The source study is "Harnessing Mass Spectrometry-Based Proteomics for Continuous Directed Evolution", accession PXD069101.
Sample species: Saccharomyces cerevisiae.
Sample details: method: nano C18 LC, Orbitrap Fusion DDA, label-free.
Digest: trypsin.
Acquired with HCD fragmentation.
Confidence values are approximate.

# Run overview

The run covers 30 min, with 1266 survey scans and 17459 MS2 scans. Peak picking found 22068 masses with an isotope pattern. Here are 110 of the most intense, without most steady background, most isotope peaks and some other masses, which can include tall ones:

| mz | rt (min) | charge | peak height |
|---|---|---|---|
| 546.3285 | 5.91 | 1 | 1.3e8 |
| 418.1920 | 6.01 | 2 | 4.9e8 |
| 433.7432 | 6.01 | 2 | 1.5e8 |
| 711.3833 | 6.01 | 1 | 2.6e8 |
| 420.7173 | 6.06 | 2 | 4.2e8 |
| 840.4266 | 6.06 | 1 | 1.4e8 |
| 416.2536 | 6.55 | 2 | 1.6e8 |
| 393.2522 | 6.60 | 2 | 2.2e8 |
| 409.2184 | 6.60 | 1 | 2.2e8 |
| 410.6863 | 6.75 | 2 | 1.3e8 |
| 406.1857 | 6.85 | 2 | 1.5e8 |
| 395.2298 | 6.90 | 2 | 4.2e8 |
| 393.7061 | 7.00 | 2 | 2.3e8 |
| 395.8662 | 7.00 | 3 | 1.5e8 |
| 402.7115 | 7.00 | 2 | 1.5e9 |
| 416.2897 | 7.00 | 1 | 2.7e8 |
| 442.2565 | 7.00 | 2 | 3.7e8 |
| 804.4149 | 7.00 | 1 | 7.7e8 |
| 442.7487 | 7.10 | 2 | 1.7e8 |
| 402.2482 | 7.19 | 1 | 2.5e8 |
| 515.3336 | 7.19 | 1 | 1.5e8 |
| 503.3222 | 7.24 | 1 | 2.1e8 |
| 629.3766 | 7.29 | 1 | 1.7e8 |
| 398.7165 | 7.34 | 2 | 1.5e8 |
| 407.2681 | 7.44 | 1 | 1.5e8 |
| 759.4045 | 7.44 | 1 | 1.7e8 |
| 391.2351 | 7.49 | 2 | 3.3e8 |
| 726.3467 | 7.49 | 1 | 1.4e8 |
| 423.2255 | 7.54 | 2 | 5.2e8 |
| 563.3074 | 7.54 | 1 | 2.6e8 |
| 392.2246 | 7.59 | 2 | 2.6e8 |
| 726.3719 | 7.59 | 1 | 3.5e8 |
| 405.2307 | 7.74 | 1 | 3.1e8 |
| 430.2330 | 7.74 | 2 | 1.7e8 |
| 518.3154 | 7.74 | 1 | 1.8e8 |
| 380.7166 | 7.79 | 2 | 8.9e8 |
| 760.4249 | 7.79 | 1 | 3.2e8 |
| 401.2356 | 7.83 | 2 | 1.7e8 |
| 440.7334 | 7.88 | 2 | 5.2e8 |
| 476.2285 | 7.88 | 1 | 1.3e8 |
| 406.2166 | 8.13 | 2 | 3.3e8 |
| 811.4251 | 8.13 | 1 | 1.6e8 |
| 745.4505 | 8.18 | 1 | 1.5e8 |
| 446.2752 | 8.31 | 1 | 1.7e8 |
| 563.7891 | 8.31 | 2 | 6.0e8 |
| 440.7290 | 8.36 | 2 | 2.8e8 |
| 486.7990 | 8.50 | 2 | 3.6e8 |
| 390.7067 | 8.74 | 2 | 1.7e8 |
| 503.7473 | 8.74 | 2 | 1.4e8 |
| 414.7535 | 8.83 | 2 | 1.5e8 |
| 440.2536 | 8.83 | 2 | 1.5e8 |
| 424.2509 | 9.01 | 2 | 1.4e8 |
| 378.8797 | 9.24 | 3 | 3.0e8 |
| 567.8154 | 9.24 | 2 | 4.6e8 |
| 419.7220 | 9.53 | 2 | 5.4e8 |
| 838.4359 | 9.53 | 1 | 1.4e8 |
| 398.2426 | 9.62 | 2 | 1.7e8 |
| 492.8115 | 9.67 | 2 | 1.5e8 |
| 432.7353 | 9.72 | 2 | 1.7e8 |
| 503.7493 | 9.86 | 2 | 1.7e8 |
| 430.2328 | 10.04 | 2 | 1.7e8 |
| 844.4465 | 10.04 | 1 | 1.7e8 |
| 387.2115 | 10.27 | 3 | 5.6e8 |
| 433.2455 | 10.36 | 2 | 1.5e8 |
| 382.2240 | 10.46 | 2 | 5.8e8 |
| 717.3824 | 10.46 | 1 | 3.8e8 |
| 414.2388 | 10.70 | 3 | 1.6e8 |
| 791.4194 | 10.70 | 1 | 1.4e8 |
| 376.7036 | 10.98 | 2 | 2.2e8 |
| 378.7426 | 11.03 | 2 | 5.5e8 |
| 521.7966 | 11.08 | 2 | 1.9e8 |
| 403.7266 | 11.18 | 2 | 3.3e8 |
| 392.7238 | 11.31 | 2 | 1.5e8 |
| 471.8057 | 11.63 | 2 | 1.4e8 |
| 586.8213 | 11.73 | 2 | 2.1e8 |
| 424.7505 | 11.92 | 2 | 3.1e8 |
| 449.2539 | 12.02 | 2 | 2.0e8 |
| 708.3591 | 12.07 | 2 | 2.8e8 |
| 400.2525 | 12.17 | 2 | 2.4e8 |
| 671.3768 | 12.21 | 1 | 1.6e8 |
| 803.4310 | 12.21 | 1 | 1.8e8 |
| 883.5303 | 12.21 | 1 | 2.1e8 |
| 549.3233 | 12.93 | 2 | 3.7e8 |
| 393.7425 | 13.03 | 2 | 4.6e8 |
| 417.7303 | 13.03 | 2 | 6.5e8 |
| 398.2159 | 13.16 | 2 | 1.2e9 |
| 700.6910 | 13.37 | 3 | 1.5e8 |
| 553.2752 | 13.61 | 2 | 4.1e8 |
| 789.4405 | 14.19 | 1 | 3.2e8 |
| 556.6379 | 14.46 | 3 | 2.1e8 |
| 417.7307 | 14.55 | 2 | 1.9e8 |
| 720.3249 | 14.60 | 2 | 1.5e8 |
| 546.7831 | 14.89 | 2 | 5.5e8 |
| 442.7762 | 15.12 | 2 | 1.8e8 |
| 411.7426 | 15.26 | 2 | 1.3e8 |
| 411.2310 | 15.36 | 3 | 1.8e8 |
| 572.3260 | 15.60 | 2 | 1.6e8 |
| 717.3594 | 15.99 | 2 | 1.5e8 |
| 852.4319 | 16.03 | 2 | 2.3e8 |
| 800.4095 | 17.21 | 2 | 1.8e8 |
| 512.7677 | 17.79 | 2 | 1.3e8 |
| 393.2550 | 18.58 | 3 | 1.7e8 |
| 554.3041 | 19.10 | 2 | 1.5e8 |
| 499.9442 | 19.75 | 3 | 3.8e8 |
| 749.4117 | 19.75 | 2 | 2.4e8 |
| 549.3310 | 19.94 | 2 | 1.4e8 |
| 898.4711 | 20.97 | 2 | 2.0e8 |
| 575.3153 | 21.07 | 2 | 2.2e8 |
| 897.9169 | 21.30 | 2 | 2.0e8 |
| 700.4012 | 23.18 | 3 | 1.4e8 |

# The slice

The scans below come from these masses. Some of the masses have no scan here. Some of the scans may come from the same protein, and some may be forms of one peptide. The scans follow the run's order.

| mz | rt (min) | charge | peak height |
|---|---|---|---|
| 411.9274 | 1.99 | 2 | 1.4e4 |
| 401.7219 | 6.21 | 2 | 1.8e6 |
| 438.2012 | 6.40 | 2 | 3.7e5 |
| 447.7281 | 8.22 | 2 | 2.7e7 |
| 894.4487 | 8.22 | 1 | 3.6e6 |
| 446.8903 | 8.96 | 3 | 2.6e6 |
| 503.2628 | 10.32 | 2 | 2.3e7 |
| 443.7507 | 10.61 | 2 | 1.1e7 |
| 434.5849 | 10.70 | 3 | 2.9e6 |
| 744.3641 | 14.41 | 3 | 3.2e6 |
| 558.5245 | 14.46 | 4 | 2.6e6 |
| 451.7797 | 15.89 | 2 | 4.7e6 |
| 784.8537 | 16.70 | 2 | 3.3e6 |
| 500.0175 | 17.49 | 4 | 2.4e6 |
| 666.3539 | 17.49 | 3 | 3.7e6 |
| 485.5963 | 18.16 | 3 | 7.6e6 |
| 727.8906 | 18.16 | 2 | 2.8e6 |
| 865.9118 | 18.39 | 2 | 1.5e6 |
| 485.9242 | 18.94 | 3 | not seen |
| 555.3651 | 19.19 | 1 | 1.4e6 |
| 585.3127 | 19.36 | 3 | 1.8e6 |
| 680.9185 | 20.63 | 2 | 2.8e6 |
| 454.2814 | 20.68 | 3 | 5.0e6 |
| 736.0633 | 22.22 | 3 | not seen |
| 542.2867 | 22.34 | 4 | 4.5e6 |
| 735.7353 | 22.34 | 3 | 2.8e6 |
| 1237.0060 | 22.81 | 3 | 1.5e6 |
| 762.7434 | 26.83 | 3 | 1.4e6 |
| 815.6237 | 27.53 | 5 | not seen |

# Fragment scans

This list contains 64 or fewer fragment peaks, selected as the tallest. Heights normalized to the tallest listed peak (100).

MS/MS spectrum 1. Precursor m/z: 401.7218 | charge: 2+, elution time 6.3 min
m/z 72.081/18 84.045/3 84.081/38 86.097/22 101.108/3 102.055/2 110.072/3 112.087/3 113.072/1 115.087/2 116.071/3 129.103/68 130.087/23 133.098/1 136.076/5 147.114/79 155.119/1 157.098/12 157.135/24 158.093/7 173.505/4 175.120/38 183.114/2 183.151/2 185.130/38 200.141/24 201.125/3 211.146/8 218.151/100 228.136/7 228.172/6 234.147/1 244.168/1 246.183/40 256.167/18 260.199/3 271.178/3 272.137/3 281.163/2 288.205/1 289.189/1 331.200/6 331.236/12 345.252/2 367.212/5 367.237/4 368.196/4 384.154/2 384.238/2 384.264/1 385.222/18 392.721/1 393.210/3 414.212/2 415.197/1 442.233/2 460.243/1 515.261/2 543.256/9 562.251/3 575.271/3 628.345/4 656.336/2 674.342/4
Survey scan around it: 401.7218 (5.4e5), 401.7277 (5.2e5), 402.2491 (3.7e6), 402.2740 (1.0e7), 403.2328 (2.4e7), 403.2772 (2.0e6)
Ranking:
1) KVDEPSK (99%)
From: Mannose-1-phosphate guanyltransferase (PSA1, P41940)
Peaks accounted for: [(147.114, "y1"), (129.103, "y1-H2O"), (84.081, "K-NH3 immonium"), (130.087, "y1-NH3"), (72.081, "V immonium"), (211.146, "b2-NH3"), (228.172, "b2"), (331.200, "y3"), (674.342, "y6"), (101.108, "a1"), (393.210, "p-NH3++"), (84.045, "E-H2O immonium"), (575.271, "y5"), (656.336, "b6"), (442.233, "y4-H2O"), (102.055, "E immonium"), (234.147, "y2"), (460.243, "y4")]

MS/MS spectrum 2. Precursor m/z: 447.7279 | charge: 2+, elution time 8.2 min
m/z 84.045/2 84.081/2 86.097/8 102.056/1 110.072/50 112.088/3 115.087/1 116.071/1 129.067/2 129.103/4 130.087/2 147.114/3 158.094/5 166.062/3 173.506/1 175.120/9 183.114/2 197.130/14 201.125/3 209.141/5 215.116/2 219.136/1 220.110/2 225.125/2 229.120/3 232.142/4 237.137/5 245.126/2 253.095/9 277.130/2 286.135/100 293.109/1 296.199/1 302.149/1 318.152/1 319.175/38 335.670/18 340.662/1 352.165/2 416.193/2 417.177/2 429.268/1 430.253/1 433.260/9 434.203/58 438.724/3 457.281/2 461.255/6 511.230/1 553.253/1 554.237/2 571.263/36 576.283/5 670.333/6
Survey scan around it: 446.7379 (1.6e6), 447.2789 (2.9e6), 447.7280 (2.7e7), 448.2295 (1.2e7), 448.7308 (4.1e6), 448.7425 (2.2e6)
Ranking:
1) [Gln->pyro-Glu]-QIVHDSGR (99%)
From: Large ribosomal subunit protein uL2B (RPL2B, P0CX46)
Peaks accounted for: [(286.135, "y5++"), (434.203, "y4"), (110.072, "H immonium"), (319.175, "y3"), (571.263, "y5"), (335.670, "y6++"), (197.130, "a2"), (433.260, "a4"), (175.120, "y1"), (253.095, "int HD"), (86.097, "L/I immonium"), (670.333, "y6"), (461.255, "b4"), (237.137, "int VH"), (158.094, "y1-NH3"), (209.141, "int VH-CO"), (576.283, "b5"), (232.142, "y2"), (438.724, "p-H2O++"), (112.088, "R-NH3 immonium"), (277.130, "y5-H2O++"), (417.177, "y4-NH3"), (225.125, "b2"), (215.116, "y2-NH3"), (416.193, "y4-H2O"), (554.237, "y5-NH3"), (352.165, "int VHD"), (84.045, "a1"), (302.149, "y3-NH3"), (296.199, "a3"), (553.253, "y5-H2O")]

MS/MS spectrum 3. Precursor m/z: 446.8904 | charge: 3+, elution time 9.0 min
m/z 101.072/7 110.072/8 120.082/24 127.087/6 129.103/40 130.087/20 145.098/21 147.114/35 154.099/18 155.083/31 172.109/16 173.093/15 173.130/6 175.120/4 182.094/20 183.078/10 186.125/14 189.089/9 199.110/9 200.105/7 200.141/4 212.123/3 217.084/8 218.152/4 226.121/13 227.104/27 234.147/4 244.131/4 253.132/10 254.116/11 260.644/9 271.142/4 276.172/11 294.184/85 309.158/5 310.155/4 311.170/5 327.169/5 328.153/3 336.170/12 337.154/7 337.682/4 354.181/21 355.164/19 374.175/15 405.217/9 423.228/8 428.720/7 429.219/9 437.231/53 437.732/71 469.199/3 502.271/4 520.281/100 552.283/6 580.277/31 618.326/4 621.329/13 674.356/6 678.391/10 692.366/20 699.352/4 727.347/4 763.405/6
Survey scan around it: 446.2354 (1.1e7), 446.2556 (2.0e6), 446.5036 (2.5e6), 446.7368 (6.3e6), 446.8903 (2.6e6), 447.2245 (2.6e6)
Ranking:
1) HSEEMSVHIAAK (90%)
From: Multifunctional protein URA2 (URA2, P07259)
Peaks accounted for: [(129.103, "y1-H2O"), (147.114, "y1"), (145.098, "y3++"), (130.087, "y1-NH3"), (110.072, "H immonium"), (218.152, "y2"), (200.141, "y2-H2O"), (469.199, "b8++")]

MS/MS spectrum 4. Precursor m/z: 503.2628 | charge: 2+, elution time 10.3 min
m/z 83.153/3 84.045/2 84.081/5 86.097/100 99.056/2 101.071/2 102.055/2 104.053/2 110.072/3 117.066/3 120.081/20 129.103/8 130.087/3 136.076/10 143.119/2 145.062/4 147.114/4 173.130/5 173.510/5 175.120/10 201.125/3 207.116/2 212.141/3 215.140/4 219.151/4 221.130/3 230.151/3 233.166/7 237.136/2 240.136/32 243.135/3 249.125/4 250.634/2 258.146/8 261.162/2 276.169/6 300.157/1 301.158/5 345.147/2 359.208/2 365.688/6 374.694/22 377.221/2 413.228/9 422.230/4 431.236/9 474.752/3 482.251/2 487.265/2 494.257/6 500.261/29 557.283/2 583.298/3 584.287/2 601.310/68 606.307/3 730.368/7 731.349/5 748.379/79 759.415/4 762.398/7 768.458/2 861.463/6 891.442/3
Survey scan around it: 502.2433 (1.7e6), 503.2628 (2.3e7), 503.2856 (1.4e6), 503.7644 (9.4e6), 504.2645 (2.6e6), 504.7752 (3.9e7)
Ranking:
1) KFNESQPR (80%)
2) KFENSQPR (5%)
From: Probable metabolite transport protein YFL040W (YFL040W, P43562), if the peptide is right
Fragments explained for the first candidate: [(120.081, "F immonium"), (175.120, "y1"), (276.169, "b2"), (494.257, "p-H2O++"), (84.081, "K-NH3 immonium"), (84.045, "E-H2O immonium"), (487.265, "y4"), (102.055, "E immonium"), (101.071, "Q immonium")]

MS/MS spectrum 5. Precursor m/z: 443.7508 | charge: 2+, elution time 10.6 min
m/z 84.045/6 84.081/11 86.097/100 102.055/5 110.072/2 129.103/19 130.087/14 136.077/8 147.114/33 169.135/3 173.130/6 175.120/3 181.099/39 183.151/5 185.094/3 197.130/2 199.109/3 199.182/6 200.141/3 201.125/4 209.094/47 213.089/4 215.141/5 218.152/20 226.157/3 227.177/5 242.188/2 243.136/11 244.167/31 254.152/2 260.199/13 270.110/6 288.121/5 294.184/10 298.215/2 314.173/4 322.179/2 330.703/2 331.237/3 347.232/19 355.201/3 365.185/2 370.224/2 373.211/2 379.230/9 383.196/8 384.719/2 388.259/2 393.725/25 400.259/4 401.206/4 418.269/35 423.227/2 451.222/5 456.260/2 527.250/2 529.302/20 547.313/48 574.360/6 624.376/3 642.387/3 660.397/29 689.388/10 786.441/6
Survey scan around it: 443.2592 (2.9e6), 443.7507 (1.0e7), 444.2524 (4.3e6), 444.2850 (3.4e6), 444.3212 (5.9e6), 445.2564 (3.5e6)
Ranking:
1) EPIEASIK (99%)
From: Protein ARG5,6, mitochondrial (ARG5,6, Q01217)
Peaks accounted for: [(86.097, "L/I immonium"), (547.313, "y5"), (209.094, "b2-H2O"), (418.269, "y4"), (147.114, "y1"), (660.397, "y6"), (529.302, "y5-H2O"), (347.232, "y3"), (129.103, "y1-H2O"), (130.087, "y1-NH3"), (260.199, "y2"), (243.136, "int IE"), (84.081, "K-NH3 immonium"), (379.230, "y7++"), (270.110, "int EAS-H2O"), (84.045, "E-H2O immonium"), (215.141, "int IE-CO"), (102.055, "a1"), (288.121, "int EAS"), (451.222, "b4-H2O"), (401.206, "int IEAS"), (400.259, "y4-H2O"), (314.173, "int IEA"), (201.125, "y4-NH3++"), (642.387, "y6-H2O"), (199.109, "a2"), (370.224, "y7-H2O++"), (242.188, "y2-H2O"), (322.179, "b3-H2O"), (330.703, "y6++")]
Probable co-eluting peptide: VPDSVQLK (2+), giving b2 197.130, y3 388.259, y5 574.360, y6 689.388, y7 786.441

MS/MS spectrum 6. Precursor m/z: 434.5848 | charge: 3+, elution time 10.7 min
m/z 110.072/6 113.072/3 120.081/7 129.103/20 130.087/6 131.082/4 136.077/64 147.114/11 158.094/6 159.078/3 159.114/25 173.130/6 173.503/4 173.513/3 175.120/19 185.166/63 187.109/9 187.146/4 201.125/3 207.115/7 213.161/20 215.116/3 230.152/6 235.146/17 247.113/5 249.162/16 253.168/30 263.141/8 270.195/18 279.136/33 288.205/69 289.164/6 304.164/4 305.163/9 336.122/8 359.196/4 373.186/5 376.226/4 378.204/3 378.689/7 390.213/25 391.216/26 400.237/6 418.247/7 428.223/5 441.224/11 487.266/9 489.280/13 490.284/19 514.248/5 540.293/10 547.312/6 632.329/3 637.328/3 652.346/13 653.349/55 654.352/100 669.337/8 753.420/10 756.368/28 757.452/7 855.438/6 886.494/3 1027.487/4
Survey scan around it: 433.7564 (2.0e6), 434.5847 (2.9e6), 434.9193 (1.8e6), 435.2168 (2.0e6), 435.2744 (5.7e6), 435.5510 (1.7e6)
Ranking:
1) SVTKEPIEASIK (90%)
From: Protein ARG5,6, mitochondrial (ARG5,6, Q01217)
Peaks accounted for: [(159.114, "a2"), (129.103, "y1-H2O"), (147.114, "y1"), (187.109, "b2"), (757.452, "y7"), (547.312, "y5"), (130.087, "y1-NH3"), (201.125, "y4-NH3++"), (886.494, "y8")]

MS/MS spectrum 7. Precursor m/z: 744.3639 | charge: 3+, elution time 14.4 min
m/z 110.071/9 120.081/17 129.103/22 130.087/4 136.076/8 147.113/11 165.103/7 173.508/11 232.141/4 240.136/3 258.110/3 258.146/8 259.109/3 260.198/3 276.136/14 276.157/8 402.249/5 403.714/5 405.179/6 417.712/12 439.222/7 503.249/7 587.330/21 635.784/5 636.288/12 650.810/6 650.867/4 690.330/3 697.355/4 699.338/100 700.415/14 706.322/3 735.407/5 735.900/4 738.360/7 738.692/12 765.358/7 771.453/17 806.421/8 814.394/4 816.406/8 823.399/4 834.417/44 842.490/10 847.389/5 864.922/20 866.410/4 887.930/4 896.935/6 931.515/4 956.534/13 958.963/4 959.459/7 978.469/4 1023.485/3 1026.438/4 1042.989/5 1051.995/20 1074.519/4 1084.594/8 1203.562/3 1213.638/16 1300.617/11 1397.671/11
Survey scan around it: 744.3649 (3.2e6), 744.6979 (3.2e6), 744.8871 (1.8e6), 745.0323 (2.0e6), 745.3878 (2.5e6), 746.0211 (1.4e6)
Ranking:
1) KGESTPPHPPENLSSSFYEK (99%)
From: Aspartokinase (HOM3, P10869)
Peaks accounted for: [(699.338, "y12++"), (834.417, "b8"), (129.103, "y1-H2O"), (864.922, "y15++"), (1051.995, "y19++"), (120.081, "F immonium"), (738.692, "p-NH3+++"), (417.712, "b8++"), (147.113, "y1"), (1397.671, "y12"), (1300.617, "y11"), (110.071, "H immonium"), (276.157, "y2"), (136.076, "Y immonium"), (816.406, "b8-H2O"), (806.421, "a8"), (258.146, "y2-H2O"), (959.459, "y17++ iso1"), (503.249, "b5"), (439.222, "y3"), (738.360, "p-H2O+++"), (650.810, "y11++"), (896.935, "b17++"), (847.389, "y7"), (1042.989, "b19++"), (958.963, "y17++"), (130.087, "y1-NH3"), (697.355, "b7"), (823.399, "b16++"), (814.394, "b16-H2O++"), (887.930, "b17-H2O++"), (978.469, "b18++"), (1074.519, "y9"), (690.330, "y12-H2O++"), (1023.485, "y18++"), (1203.562, "y10")]

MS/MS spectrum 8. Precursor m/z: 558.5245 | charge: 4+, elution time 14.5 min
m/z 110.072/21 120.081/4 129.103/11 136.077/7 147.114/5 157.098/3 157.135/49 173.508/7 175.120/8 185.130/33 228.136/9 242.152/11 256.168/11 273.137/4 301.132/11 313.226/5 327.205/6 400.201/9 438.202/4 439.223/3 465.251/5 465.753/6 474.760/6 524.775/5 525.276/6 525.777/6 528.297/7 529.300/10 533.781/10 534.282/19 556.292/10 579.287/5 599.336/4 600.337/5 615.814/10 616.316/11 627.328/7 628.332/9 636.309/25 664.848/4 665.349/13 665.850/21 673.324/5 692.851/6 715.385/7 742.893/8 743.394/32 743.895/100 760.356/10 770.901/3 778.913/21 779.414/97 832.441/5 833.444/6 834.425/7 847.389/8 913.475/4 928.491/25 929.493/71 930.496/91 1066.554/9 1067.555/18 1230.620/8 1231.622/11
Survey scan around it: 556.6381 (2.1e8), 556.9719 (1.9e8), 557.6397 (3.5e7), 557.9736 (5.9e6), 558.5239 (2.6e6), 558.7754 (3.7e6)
Same neutral mass as scan 7, at another charge and at about the same time. The peaks in common include scan 7's y1, y3 and y7.
Ranking:
1) KGESTPPHPPENLSSSFYEK (90%)
From: Aspartokinase (HOM3, P10869)
Peaks accounted for: [(636.309, "b12++"), (110.072, "H immonium"), (129.103, "y1-H2O"), (760.356, "y6"), (847.389, "y7"), (136.077, "Y immonium"), (692.851, "b13++"), (579.287, "b11++"), (147.114, "y1"), (673.324, "y5"), (120.081, "F immonium"), (439.223, "y3")]

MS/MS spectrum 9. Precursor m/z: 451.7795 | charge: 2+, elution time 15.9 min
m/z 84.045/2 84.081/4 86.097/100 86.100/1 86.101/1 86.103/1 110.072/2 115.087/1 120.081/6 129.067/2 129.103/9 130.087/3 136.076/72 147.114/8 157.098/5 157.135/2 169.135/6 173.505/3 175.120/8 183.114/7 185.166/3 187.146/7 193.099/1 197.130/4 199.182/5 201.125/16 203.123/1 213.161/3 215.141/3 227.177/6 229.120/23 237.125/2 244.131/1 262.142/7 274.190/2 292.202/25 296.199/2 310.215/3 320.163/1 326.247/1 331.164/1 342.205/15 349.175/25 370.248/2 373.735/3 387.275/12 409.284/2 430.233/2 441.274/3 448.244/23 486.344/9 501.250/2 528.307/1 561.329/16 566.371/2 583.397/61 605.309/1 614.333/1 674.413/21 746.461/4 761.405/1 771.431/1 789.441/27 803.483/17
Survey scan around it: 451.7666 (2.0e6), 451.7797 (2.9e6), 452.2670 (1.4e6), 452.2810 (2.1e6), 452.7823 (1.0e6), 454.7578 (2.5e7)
Ranking:
1) VGYPVLVR (99%)
From: Multifunctional protein URA2 (URA2, P07259)
Peaks accounted for: [(86.097, "L/I immonium"), (136.076, "Y immonium"), (583.397, "y5"), (292.202, "y5++"), (803.483, "y7"), (387.275, "y3"), (486.344, "y4"), (129.103, "a2"), (175.120, "y1"), (169.135, "int PV-CO"), (157.098, "b2"), (746.461, "y6"), (197.130, "int PV"), (310.215, "int PVL"), (373.735, "y6++"), (213.161, "int VL"), (185.166, "int VL-CO"), (409.284, "int PVLV"), (274.190, "y2"), (566.371, "y5-NH3"), (370.248, "y3-NH3"), (320.163, "b3")]

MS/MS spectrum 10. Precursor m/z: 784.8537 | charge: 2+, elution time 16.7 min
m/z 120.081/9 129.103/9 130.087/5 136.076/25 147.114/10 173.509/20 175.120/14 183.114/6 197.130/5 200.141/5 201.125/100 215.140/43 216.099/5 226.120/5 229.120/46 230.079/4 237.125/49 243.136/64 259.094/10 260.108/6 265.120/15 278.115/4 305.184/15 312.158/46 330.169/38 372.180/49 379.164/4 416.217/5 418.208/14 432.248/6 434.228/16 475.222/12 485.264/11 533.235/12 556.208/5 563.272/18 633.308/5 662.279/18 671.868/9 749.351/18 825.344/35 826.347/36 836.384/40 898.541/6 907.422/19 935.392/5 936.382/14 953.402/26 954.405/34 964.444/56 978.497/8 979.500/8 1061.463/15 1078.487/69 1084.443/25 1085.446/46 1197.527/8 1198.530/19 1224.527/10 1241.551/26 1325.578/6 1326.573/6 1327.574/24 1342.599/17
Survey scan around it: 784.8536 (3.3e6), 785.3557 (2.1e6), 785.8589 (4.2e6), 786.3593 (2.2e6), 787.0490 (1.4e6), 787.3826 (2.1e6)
Ranking:
1) LEELMQYEDNER (99%)
From: Saccharopine dehydrogenase [NADP(+), L-glutamate-forming] (LYS9, P38999)
Peaks accounted for: [(243.136, "b2"), (372.180, "b3"), (215.140, "a2"), (826.347, "y6 iso1"), (825.344, "y6"), (953.402, "y7"), (1084.443, "y8"), (136.076, "Y immonium"), (907.422, "b7"), (662.279, "y5"), (418.208, "y3"), (936.382, "y7-NH3"), (175.120, "y1"), (533.235, "y4"), (485.264, "b4"), (1197.527, "y9"), (1326.573, "y10"), (935.392, "y7-H2O")]

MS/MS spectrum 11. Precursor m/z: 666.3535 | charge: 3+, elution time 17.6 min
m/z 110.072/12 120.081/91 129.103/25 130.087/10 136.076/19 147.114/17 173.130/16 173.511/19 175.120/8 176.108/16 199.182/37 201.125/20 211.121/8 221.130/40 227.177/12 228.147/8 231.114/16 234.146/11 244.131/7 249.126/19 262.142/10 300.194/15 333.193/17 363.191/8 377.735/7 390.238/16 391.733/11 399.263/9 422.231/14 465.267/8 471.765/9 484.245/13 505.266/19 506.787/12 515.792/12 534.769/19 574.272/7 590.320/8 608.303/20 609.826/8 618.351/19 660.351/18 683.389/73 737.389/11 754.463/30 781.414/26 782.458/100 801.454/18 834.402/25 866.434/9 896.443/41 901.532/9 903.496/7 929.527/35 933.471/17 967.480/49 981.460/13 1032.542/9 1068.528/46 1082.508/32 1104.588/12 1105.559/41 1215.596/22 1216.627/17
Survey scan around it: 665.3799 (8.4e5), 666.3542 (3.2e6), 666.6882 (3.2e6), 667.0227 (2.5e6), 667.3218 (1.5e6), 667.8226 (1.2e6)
Ranking:
1) ARPITSGVFTADYLDKDK (99%)
From: Protein ARG5,6, mitochondrial (ARG5,6, Q01217)
Peaks accounted for: [(782.458, "b8"), (120.081, "F immonium"), (683.389, "b7"), (967.480, "y8"), (1068.528, "y9"), (896.443, "y7"), (221.130, "int FT-CO"), (929.527, "b9"), (754.463, "a8"), (781.414, "y6"), (129.103, "y1-H2O"), (1215.596, "y10"), (608.303, "y10++"), (249.126, "int FT"), (136.076, "Y immonium"), (618.351, "y5"), (505.266, "y4"), (534.769, "y9++"), (660.351, "p-H2O+++"), (333.193, "b7-H2O++"), (147.114, "y1"), (231.114, "int FT-H2O"), (390.238, "y3"), (484.245, "y8++"), (515.792, "b10++"), (506.787, "b10-H2O++"), (391.733, "b8++"), (130.087, "y1-NH3"), (262.142, "y2"), (901.532, "a9"), (211.121, "b2-NH3"), (465.267, "b9++"), (228.147, "b2"), (244.131, "y2-H2O")]

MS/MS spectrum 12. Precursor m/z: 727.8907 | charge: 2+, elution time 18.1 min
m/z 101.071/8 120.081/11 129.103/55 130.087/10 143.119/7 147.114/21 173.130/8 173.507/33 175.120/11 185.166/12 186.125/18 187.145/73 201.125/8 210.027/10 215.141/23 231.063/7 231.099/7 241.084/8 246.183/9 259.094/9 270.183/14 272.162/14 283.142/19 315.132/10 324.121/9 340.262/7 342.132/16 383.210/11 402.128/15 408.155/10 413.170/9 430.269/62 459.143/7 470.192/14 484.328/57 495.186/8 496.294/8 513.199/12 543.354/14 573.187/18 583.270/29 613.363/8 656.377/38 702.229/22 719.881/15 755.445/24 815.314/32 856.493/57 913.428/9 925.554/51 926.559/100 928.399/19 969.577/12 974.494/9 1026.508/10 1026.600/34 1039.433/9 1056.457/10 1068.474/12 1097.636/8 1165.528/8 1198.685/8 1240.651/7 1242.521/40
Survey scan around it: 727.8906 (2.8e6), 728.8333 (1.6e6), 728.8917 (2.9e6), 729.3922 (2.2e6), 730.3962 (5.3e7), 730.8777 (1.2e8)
Ranking:
1) DDNGKPWVLPSVK (99%)
From: Aspartate aminotransferase, cytoplasmic (AAT2, P23542)
Peaks accounted for: [(430.269, "y4"), (129.103, "y1-H2O"), (925.554, "y8"), (147.114, "y1"), (402.128, "b4"), (543.354, "y5"), (513.199, "b5-NH3"), (130.087, "y1-NH3"), (246.183, "y2"), (231.063, "b2")]

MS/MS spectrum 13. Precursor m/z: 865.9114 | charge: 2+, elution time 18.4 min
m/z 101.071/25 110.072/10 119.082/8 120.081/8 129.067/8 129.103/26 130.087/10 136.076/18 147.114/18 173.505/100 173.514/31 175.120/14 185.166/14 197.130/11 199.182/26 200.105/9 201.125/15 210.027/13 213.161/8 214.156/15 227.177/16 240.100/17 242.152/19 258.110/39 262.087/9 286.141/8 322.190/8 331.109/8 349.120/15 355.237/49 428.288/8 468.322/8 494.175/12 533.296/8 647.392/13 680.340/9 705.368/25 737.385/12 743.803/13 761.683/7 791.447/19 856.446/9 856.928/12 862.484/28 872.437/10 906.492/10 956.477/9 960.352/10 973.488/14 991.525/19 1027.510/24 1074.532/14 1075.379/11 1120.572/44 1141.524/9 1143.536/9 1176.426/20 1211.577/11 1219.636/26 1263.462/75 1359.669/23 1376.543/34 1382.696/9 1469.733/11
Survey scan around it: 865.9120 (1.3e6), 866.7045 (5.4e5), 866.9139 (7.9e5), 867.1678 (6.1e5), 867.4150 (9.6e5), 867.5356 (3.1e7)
Ranking:
1) TC[Carbamidomethyl]SYVEEAGSPLVYR (99%)
From: DNA-directed RNA polymerase II subunit RPB9 (RPB9, P27999)
Peaks accounted for: [(1120.572, "y10"), (258.110, "int EAG"), (862.484, "y8"), (1219.636, "y11"), (791.447, "y7"), (991.525, "y9"), (136.076, "Y immonium"), (240.100, "int EAG-H2O"), (349.120, "b3"), (175.120, "y1"), (647.392, "y5"), (494.175, "b4-H2O"), (1469.733, "y13"), (1382.696, "y12"), (262.087, "b2"), (331.109, "b3-H2O")]

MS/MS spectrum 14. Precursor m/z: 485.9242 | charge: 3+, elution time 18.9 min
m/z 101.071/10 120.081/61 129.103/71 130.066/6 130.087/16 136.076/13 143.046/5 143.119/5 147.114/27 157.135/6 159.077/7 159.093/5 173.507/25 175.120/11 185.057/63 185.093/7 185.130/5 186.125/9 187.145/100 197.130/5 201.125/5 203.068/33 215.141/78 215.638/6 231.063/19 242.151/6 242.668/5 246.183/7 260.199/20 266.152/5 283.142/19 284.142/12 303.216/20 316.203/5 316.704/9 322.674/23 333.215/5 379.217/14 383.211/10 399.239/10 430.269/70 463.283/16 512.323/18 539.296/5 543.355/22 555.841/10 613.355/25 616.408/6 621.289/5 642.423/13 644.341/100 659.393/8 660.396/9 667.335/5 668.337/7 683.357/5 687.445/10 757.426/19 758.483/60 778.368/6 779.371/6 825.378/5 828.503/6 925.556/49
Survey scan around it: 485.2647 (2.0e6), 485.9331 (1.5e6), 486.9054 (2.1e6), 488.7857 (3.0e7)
Compared with scan 12, the neutral mass is about 0.98 Da heavier. The peaks in common include that scan's b2, y1, y2, y4, y5 and y8.
Ranking:
1) DDN[Deamidated]GKPWVLPSVK (99%)
From: Aspartate aminotransferase, cytoplasmic (AAT2, P23542)
Peaks accounted for: [(129.103, "y1-H2O"), (430.269, "y4"), (925.556, "y8"), (203.068, "a2"), (147.114, "y1"), (613.355, "y11++"), (543.355, "y5"), (231.063, "b2"), (130.087, "y1-NH3"), (463.283, "y8++"), (642.423, "y6"), (383.211, "int PWV"), (399.239, "int WVL"), (555.841, "y10++"), (246.183, "y2"), (215.638, "y4++"), (828.503, "y7"), (333.215, "y3"), (159.093, "W immonium")]

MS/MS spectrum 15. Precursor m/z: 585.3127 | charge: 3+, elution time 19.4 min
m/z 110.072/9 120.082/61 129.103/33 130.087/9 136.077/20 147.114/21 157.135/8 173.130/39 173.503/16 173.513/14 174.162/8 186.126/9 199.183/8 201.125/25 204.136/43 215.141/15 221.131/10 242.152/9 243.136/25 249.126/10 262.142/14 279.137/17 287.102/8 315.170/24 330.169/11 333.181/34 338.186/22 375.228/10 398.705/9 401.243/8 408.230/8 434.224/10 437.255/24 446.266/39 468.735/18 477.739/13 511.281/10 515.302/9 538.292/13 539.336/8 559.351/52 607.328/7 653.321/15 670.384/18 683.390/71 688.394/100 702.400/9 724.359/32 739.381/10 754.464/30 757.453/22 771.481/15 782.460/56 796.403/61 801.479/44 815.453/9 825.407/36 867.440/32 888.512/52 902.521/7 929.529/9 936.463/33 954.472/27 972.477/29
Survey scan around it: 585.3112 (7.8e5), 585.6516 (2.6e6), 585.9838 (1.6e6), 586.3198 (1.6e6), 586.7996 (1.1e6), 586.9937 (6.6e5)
Compared with scan 11, the neutral mass is about 243.12 Da lighter. Shared peaks include scan 11's b7, b8, b9, y1 and y2. Shifted by that mass: scan 11's y5 to 375.228 (y3 here), y6 to 538.292 (y4 here), y7 to 653.321 (y5 here), y8 to 724.359 (y6 here), y9 to 825.407 (y7 here).
Ranking:
1) ARPITSGVFTADYLDK (99%)
From: Protein ARG5,6, mitochondrial (ARG5,6, Q01217)
Peaks accounted for: [(683.390, "b7"), (120.082, "F immonium"), (782.460, "b8"), (825.407, "y7"), (129.103, "y1-H2O"), (724.359, "y6"), (754.464, "a8"), (972.477, "y8"), (954.472, "y8-H2O"), (147.114, "y1"), (136.077, "Y immonium"), (653.321, "y5"), (262.142, "y2"), (477.739, "y8-H2O++"), (538.292, "y4"), (375.228, "y3"), (929.529, "b9"), (130.087, "y1-NH3"), (539.336, "b5")]

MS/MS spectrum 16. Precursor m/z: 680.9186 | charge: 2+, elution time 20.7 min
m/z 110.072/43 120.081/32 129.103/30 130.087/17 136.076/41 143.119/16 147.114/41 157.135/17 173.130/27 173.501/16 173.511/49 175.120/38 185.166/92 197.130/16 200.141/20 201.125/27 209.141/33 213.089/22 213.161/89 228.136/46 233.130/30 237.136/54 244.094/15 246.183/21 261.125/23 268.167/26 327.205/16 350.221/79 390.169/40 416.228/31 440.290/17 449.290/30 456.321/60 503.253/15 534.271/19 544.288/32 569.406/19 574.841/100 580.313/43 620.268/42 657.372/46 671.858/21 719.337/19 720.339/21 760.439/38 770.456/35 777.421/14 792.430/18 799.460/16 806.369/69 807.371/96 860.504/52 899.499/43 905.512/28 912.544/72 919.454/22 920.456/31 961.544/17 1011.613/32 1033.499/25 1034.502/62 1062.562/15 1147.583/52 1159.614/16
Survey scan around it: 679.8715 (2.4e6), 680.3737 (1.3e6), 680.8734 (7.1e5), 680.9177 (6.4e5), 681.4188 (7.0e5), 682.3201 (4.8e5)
Ranking:
1) LVHVIDDIPLVK (99%)
From: Protein ARG5,6, mitochondrial (ARG5,6, Q01217)
Peaks accounted for: [(574.841, "y10++"), (185.166, "a2"), (213.161, "b2"), (350.221, "b3"), (912.544, "y8"), (456.321, "y4"), (110.072, "H immonium"), (147.114, "y1"), (1011.613, "y9"), (449.290, "b4"), (129.103, "y1-H2O"), (905.512, "b8"), (246.183, "y2"), (569.406, "y5"), (792.430, "b7"), (130.087, "y1-NH3"), (799.460, "y7")]

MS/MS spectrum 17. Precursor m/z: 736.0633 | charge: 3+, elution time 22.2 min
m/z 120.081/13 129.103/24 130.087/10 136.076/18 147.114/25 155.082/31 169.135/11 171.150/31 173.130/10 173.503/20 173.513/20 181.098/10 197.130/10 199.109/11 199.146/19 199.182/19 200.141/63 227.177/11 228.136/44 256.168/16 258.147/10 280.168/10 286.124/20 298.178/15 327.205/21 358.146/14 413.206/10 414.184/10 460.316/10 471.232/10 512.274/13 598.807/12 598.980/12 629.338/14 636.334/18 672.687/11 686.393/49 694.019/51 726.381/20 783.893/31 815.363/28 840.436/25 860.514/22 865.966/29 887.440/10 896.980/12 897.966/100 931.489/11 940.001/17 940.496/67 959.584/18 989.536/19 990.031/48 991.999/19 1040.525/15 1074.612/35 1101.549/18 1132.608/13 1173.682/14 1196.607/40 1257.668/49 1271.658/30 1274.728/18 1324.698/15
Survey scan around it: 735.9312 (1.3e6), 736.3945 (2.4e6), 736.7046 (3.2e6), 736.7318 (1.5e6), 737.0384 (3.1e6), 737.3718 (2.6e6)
Ranking:
1) NLVSLIN[Deamidated]GHPYLEVAHVSSR (90%)
From: Protein ARG5,6, mitochondrial (ARG5,6, Q01217)
Peaks accounted for: [(940.496, "y17++"), (200.141, "a2"), (1257.668, "y11"), (990.031, "y18++"), (228.136, "b2"), (783.893, "y14++"), (840.436, "y15++"), (327.205, "b3"), (726.381, "b13++"), (136.076, "Y immonium"), (629.338, "y11++"), (896.980, "y16++")]

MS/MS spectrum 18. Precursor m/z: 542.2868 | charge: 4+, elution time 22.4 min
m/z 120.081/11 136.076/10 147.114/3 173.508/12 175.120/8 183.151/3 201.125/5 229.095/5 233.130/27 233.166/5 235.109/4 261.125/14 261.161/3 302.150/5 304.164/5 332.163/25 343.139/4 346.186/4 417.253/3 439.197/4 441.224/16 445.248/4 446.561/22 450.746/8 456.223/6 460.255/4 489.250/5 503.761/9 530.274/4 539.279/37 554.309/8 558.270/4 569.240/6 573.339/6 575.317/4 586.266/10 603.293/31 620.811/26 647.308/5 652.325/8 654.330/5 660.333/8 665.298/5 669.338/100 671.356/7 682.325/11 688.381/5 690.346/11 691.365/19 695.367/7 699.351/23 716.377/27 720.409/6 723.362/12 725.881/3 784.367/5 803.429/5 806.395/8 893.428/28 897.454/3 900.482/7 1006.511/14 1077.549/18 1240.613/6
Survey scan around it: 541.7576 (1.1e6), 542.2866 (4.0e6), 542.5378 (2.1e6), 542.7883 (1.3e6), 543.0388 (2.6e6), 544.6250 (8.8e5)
Ranking:
1) FLNNNLIPYALSDHIHER (99%)
From: Protein ARG5,6, mitochondrial (ARG5,6, Q01217)
Peaks accounted for: [(669.338, "y11++"), (539.279, "y9++"), (603.293, "b5"), (893.428, "y7"), (233.130, "int PY-CO"), (716.377, "b6"), (620.811, "y10++"), (332.163, "int PYA"), (699.351, "b6-NH3"), (446.561, "y11+++"), (691.365, "y5"), (1077.549, "y9"), (441.224, "y3"), (261.125, "int PY"), (1006.511, "y8"), (120.081, "F immonium"), (136.076, "Y immonium"), (586.266, "b5-NH3"), (503.761, "y8++"), (175.120, "y1"), (660.333, "y11-H2O++"), (806.395, "y6"), (554.309, "y4"), (456.223, "int LNNN"), (1240.613, "y10"), (489.250, "b4"), (233.166, "a2"), (688.381, "a6"), (229.095, "int NN"), (304.164, "y2"), (647.308, "int PYALSD"), (201.125, "int LS"), (235.109, "int YA"), (343.139, "int NNN"), (445.248, "int IPYA"), (346.186, "y5++"), (530.274, "y9-H2O++"), (725.881, "y12++"), (261.161, "b2")]

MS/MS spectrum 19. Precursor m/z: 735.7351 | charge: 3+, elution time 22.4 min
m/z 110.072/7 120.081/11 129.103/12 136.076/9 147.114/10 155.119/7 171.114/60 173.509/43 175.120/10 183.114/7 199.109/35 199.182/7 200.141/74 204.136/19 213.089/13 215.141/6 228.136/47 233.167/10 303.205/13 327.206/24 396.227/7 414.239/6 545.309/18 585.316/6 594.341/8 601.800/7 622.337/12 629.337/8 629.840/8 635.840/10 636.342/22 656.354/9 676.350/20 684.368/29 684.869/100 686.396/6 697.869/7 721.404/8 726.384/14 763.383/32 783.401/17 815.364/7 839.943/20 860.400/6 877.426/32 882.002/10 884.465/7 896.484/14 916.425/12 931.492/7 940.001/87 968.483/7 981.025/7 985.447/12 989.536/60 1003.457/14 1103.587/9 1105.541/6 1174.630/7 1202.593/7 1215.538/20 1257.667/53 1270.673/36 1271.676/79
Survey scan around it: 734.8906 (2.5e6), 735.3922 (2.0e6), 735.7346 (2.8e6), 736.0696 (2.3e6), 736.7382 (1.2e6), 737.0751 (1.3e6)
Relative to scan 17, this peptide measures about 0.98 Da lighter. Recurring here: that scan's b2, b3, y11 and y11++. Moved by the same mass, divided by the ion's charge: that scan's y14++ to 783.401, y15++ to 839.943, y16++ to 896.484, y17++ to 940.001, y18++ to 989.536.
Ranking:
1) NLVSLINGHPYLEVAHVSSR (99%)
From: Protein ARG5,6, mitochondrial (ARG5,6, Q01217)
Peaks accounted for: [(940.001, "y17++"), (200.141, "a2"), (989.536, "y18++"), (1257.667, "y11"), (228.136, "b2"), (327.206, "b3"), (839.943, "y15++"), (783.401, "y14++"), (896.484, "y16++"), (726.384, "y13++"), (175.120, "y1"), (656.354, "y6"), (136.076, "Y immonium"), (629.840, "y11++ iso1"), (629.337, "y11++"), (981.025, "y18-NH3++"), (396.227, "b4-H2O"), (110.072, "H immonium"), (697.869, "y12++"), (884.465, "y8"), (414.239, "b4"), (585.316, "y5")]

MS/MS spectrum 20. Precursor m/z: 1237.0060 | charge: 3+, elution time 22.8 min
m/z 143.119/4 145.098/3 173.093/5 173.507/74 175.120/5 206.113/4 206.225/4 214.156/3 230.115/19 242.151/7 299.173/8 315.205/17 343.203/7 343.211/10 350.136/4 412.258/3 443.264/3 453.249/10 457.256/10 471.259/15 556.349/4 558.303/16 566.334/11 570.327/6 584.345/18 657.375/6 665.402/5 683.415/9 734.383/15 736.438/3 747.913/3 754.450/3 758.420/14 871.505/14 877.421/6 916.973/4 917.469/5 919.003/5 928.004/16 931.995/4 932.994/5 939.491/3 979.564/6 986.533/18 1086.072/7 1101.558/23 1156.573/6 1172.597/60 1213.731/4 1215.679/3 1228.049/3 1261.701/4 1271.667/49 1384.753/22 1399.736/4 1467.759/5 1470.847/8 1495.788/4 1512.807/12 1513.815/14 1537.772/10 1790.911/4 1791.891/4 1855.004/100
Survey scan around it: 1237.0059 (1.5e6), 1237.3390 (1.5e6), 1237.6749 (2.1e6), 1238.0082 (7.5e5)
Ranking: no peptide assigned

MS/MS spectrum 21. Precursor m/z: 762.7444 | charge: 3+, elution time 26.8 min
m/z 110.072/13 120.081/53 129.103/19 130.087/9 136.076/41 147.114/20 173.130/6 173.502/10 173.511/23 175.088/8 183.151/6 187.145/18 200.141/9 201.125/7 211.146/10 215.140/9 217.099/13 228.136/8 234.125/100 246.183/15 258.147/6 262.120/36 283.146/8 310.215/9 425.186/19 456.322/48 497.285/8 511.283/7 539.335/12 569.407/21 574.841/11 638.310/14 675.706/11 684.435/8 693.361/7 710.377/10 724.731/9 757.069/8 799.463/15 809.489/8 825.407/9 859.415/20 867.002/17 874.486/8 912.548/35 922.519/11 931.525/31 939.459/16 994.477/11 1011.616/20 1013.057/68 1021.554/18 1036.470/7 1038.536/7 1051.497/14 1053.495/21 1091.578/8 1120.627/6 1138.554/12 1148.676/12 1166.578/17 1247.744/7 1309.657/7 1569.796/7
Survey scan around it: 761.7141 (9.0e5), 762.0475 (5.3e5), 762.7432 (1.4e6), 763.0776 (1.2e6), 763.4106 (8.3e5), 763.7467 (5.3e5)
Compared with scan 16, the neutral mass is about 925.39 Da heavier. Recurring here: scan 16's y1, y2, y4, y5, y7, y8, y9 and y10++. Moved by the same mass: that scan's b2 to 1138.554 (b9 here).
Ranking:
1) NFYEDEKLVHVIDDIPLVK (99%)
From: Protein ARG5,6, mitochondrial (ARG5,6, Q01217)
Peaks accounted for: [(234.125, "a2"), (1013.057, "y17++"), (120.081, "F immonium"), (456.322, "y4"), (136.076, "Y immonium"), (262.120, "b2"), (912.548, "y8"), (931.525, "y16++"), (569.407, "y5"), (1011.616, "y9"), (147.114, "y1"), (859.415, "b14++"), (129.103, "y1-H2O"), (425.186, "b3"), (867.002, "y15++"), (246.183, "y2"), (799.463, "y7"), (638.310, "b10++"), (110.072, "H immonium"), (1148.676, "y10"), (1138.554, "b9"), (574.841, "y10++"), (675.706, "y17+++"), (922.519, "y16-H2O++"), (211.146, "int IP"), (310.215, "int PLV"), (724.731, "y18+++"), (130.087, "y1-NH3"), (757.069, "p-NH3+++"), (684.435, "y6"), (809.489, "y14++"), (1247.744, "y11"), (183.151, "int IP-CO"), (258.147, "int EK")]

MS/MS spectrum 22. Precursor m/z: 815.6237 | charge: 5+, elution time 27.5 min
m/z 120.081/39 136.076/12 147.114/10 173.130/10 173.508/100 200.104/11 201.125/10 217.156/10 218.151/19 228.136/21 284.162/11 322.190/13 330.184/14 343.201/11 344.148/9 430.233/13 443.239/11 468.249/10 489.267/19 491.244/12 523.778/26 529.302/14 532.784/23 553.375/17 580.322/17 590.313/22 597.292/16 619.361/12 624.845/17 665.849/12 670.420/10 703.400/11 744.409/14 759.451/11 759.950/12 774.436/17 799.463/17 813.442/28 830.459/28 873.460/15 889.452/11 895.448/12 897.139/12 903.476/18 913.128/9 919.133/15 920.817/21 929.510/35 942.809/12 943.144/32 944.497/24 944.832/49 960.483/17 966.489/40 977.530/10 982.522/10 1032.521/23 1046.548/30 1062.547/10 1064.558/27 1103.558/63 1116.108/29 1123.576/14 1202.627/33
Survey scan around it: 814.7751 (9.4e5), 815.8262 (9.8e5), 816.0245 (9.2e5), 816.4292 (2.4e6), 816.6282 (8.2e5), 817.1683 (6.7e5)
Ranking: unknown

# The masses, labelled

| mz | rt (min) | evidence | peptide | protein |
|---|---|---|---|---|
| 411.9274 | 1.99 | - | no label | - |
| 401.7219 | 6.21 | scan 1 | KVDEPSK | PSA1 |
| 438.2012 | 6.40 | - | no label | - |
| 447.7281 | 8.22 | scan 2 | [Gln->pyro-Glu]-QIVHDSGR | RPL2B |
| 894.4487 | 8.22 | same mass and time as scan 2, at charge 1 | [Gln->pyro-Glu]-QIVHDSGR | RPL2B |
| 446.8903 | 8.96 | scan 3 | HSEEMSVHIAAK | URA2 |
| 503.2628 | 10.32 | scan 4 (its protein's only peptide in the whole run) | KFNESQPR (uncertain) | YFL040W, if the peptide is right (rests on one peptide) |
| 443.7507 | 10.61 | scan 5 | EPIEASIK | ARG5,6 |
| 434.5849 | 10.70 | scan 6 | SVTKEPIEASIK | ARG5,6 |
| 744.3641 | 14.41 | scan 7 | KGESTPPHPPENLSSSFYEK | HOM3 |
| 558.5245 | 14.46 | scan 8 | KGESTPPHPPENLSSSFYEK | HOM3 |
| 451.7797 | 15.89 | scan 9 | VGYPVLVR | URA2 |
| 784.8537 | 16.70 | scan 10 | LEELMQYEDNER | LYS9 |
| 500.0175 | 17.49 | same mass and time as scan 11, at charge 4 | ARPITSGVFTADYLDKDK | ARG5,6 |
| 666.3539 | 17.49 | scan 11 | ARPITSGVFTADYLDKDK | ARG5,6 |
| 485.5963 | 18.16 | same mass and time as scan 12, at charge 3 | DDNGKPWVLPSVK | AAT2 |
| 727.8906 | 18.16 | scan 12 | DDNGKPWVLPSVK | AAT2 |
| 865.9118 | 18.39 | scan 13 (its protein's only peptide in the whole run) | TC[Carbamidomethyl]SYVEEAGSPLVYR | RPB9 (rests on one peptide) |
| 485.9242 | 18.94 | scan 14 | DDN[Deamidated]GKPWVLPSVK | AAT2 |
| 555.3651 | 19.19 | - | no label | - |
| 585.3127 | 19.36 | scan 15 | ARPITSGVFTADYLDK | ARG5,6 |
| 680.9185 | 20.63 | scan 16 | LVHVIDDIPLVK | ARG5,6 |
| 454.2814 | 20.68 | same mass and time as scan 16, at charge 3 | LVHVIDDIPLVK | ARG5,6 |
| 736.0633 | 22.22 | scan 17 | NLVSLIN[Deamidated]GHPYLEVAHVSSR | ARG5,6 |
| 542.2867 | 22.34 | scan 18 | FLNNNLIPYALSDHIHER | ARG5,6 |
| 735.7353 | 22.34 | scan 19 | NLVSLINGHPYLEVAHVSSR | ARG5,6 |
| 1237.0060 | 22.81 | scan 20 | no label | - |
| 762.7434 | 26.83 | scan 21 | NFYEDEKLVHVIDDIPLVK | ARG5,6 |
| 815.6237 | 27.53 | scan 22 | no label | - |

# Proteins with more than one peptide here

- Scans 3 and 9: 2 peptides of Multifunctional protein URA2 (URA2, P07259). These scans cover residues 1128-1135 and 2012-2023 of its 2214 residues.
- Scans 5, 6, 11, 15, 16, 17, 18, 19 and 21: 8 peptides of Protein ARG5,6, mitochondrial (ARG5,6, Q01217). These scans cover residues 190-207, 216-227, 555-574, 718-735 and 782-800 of its 863 residues.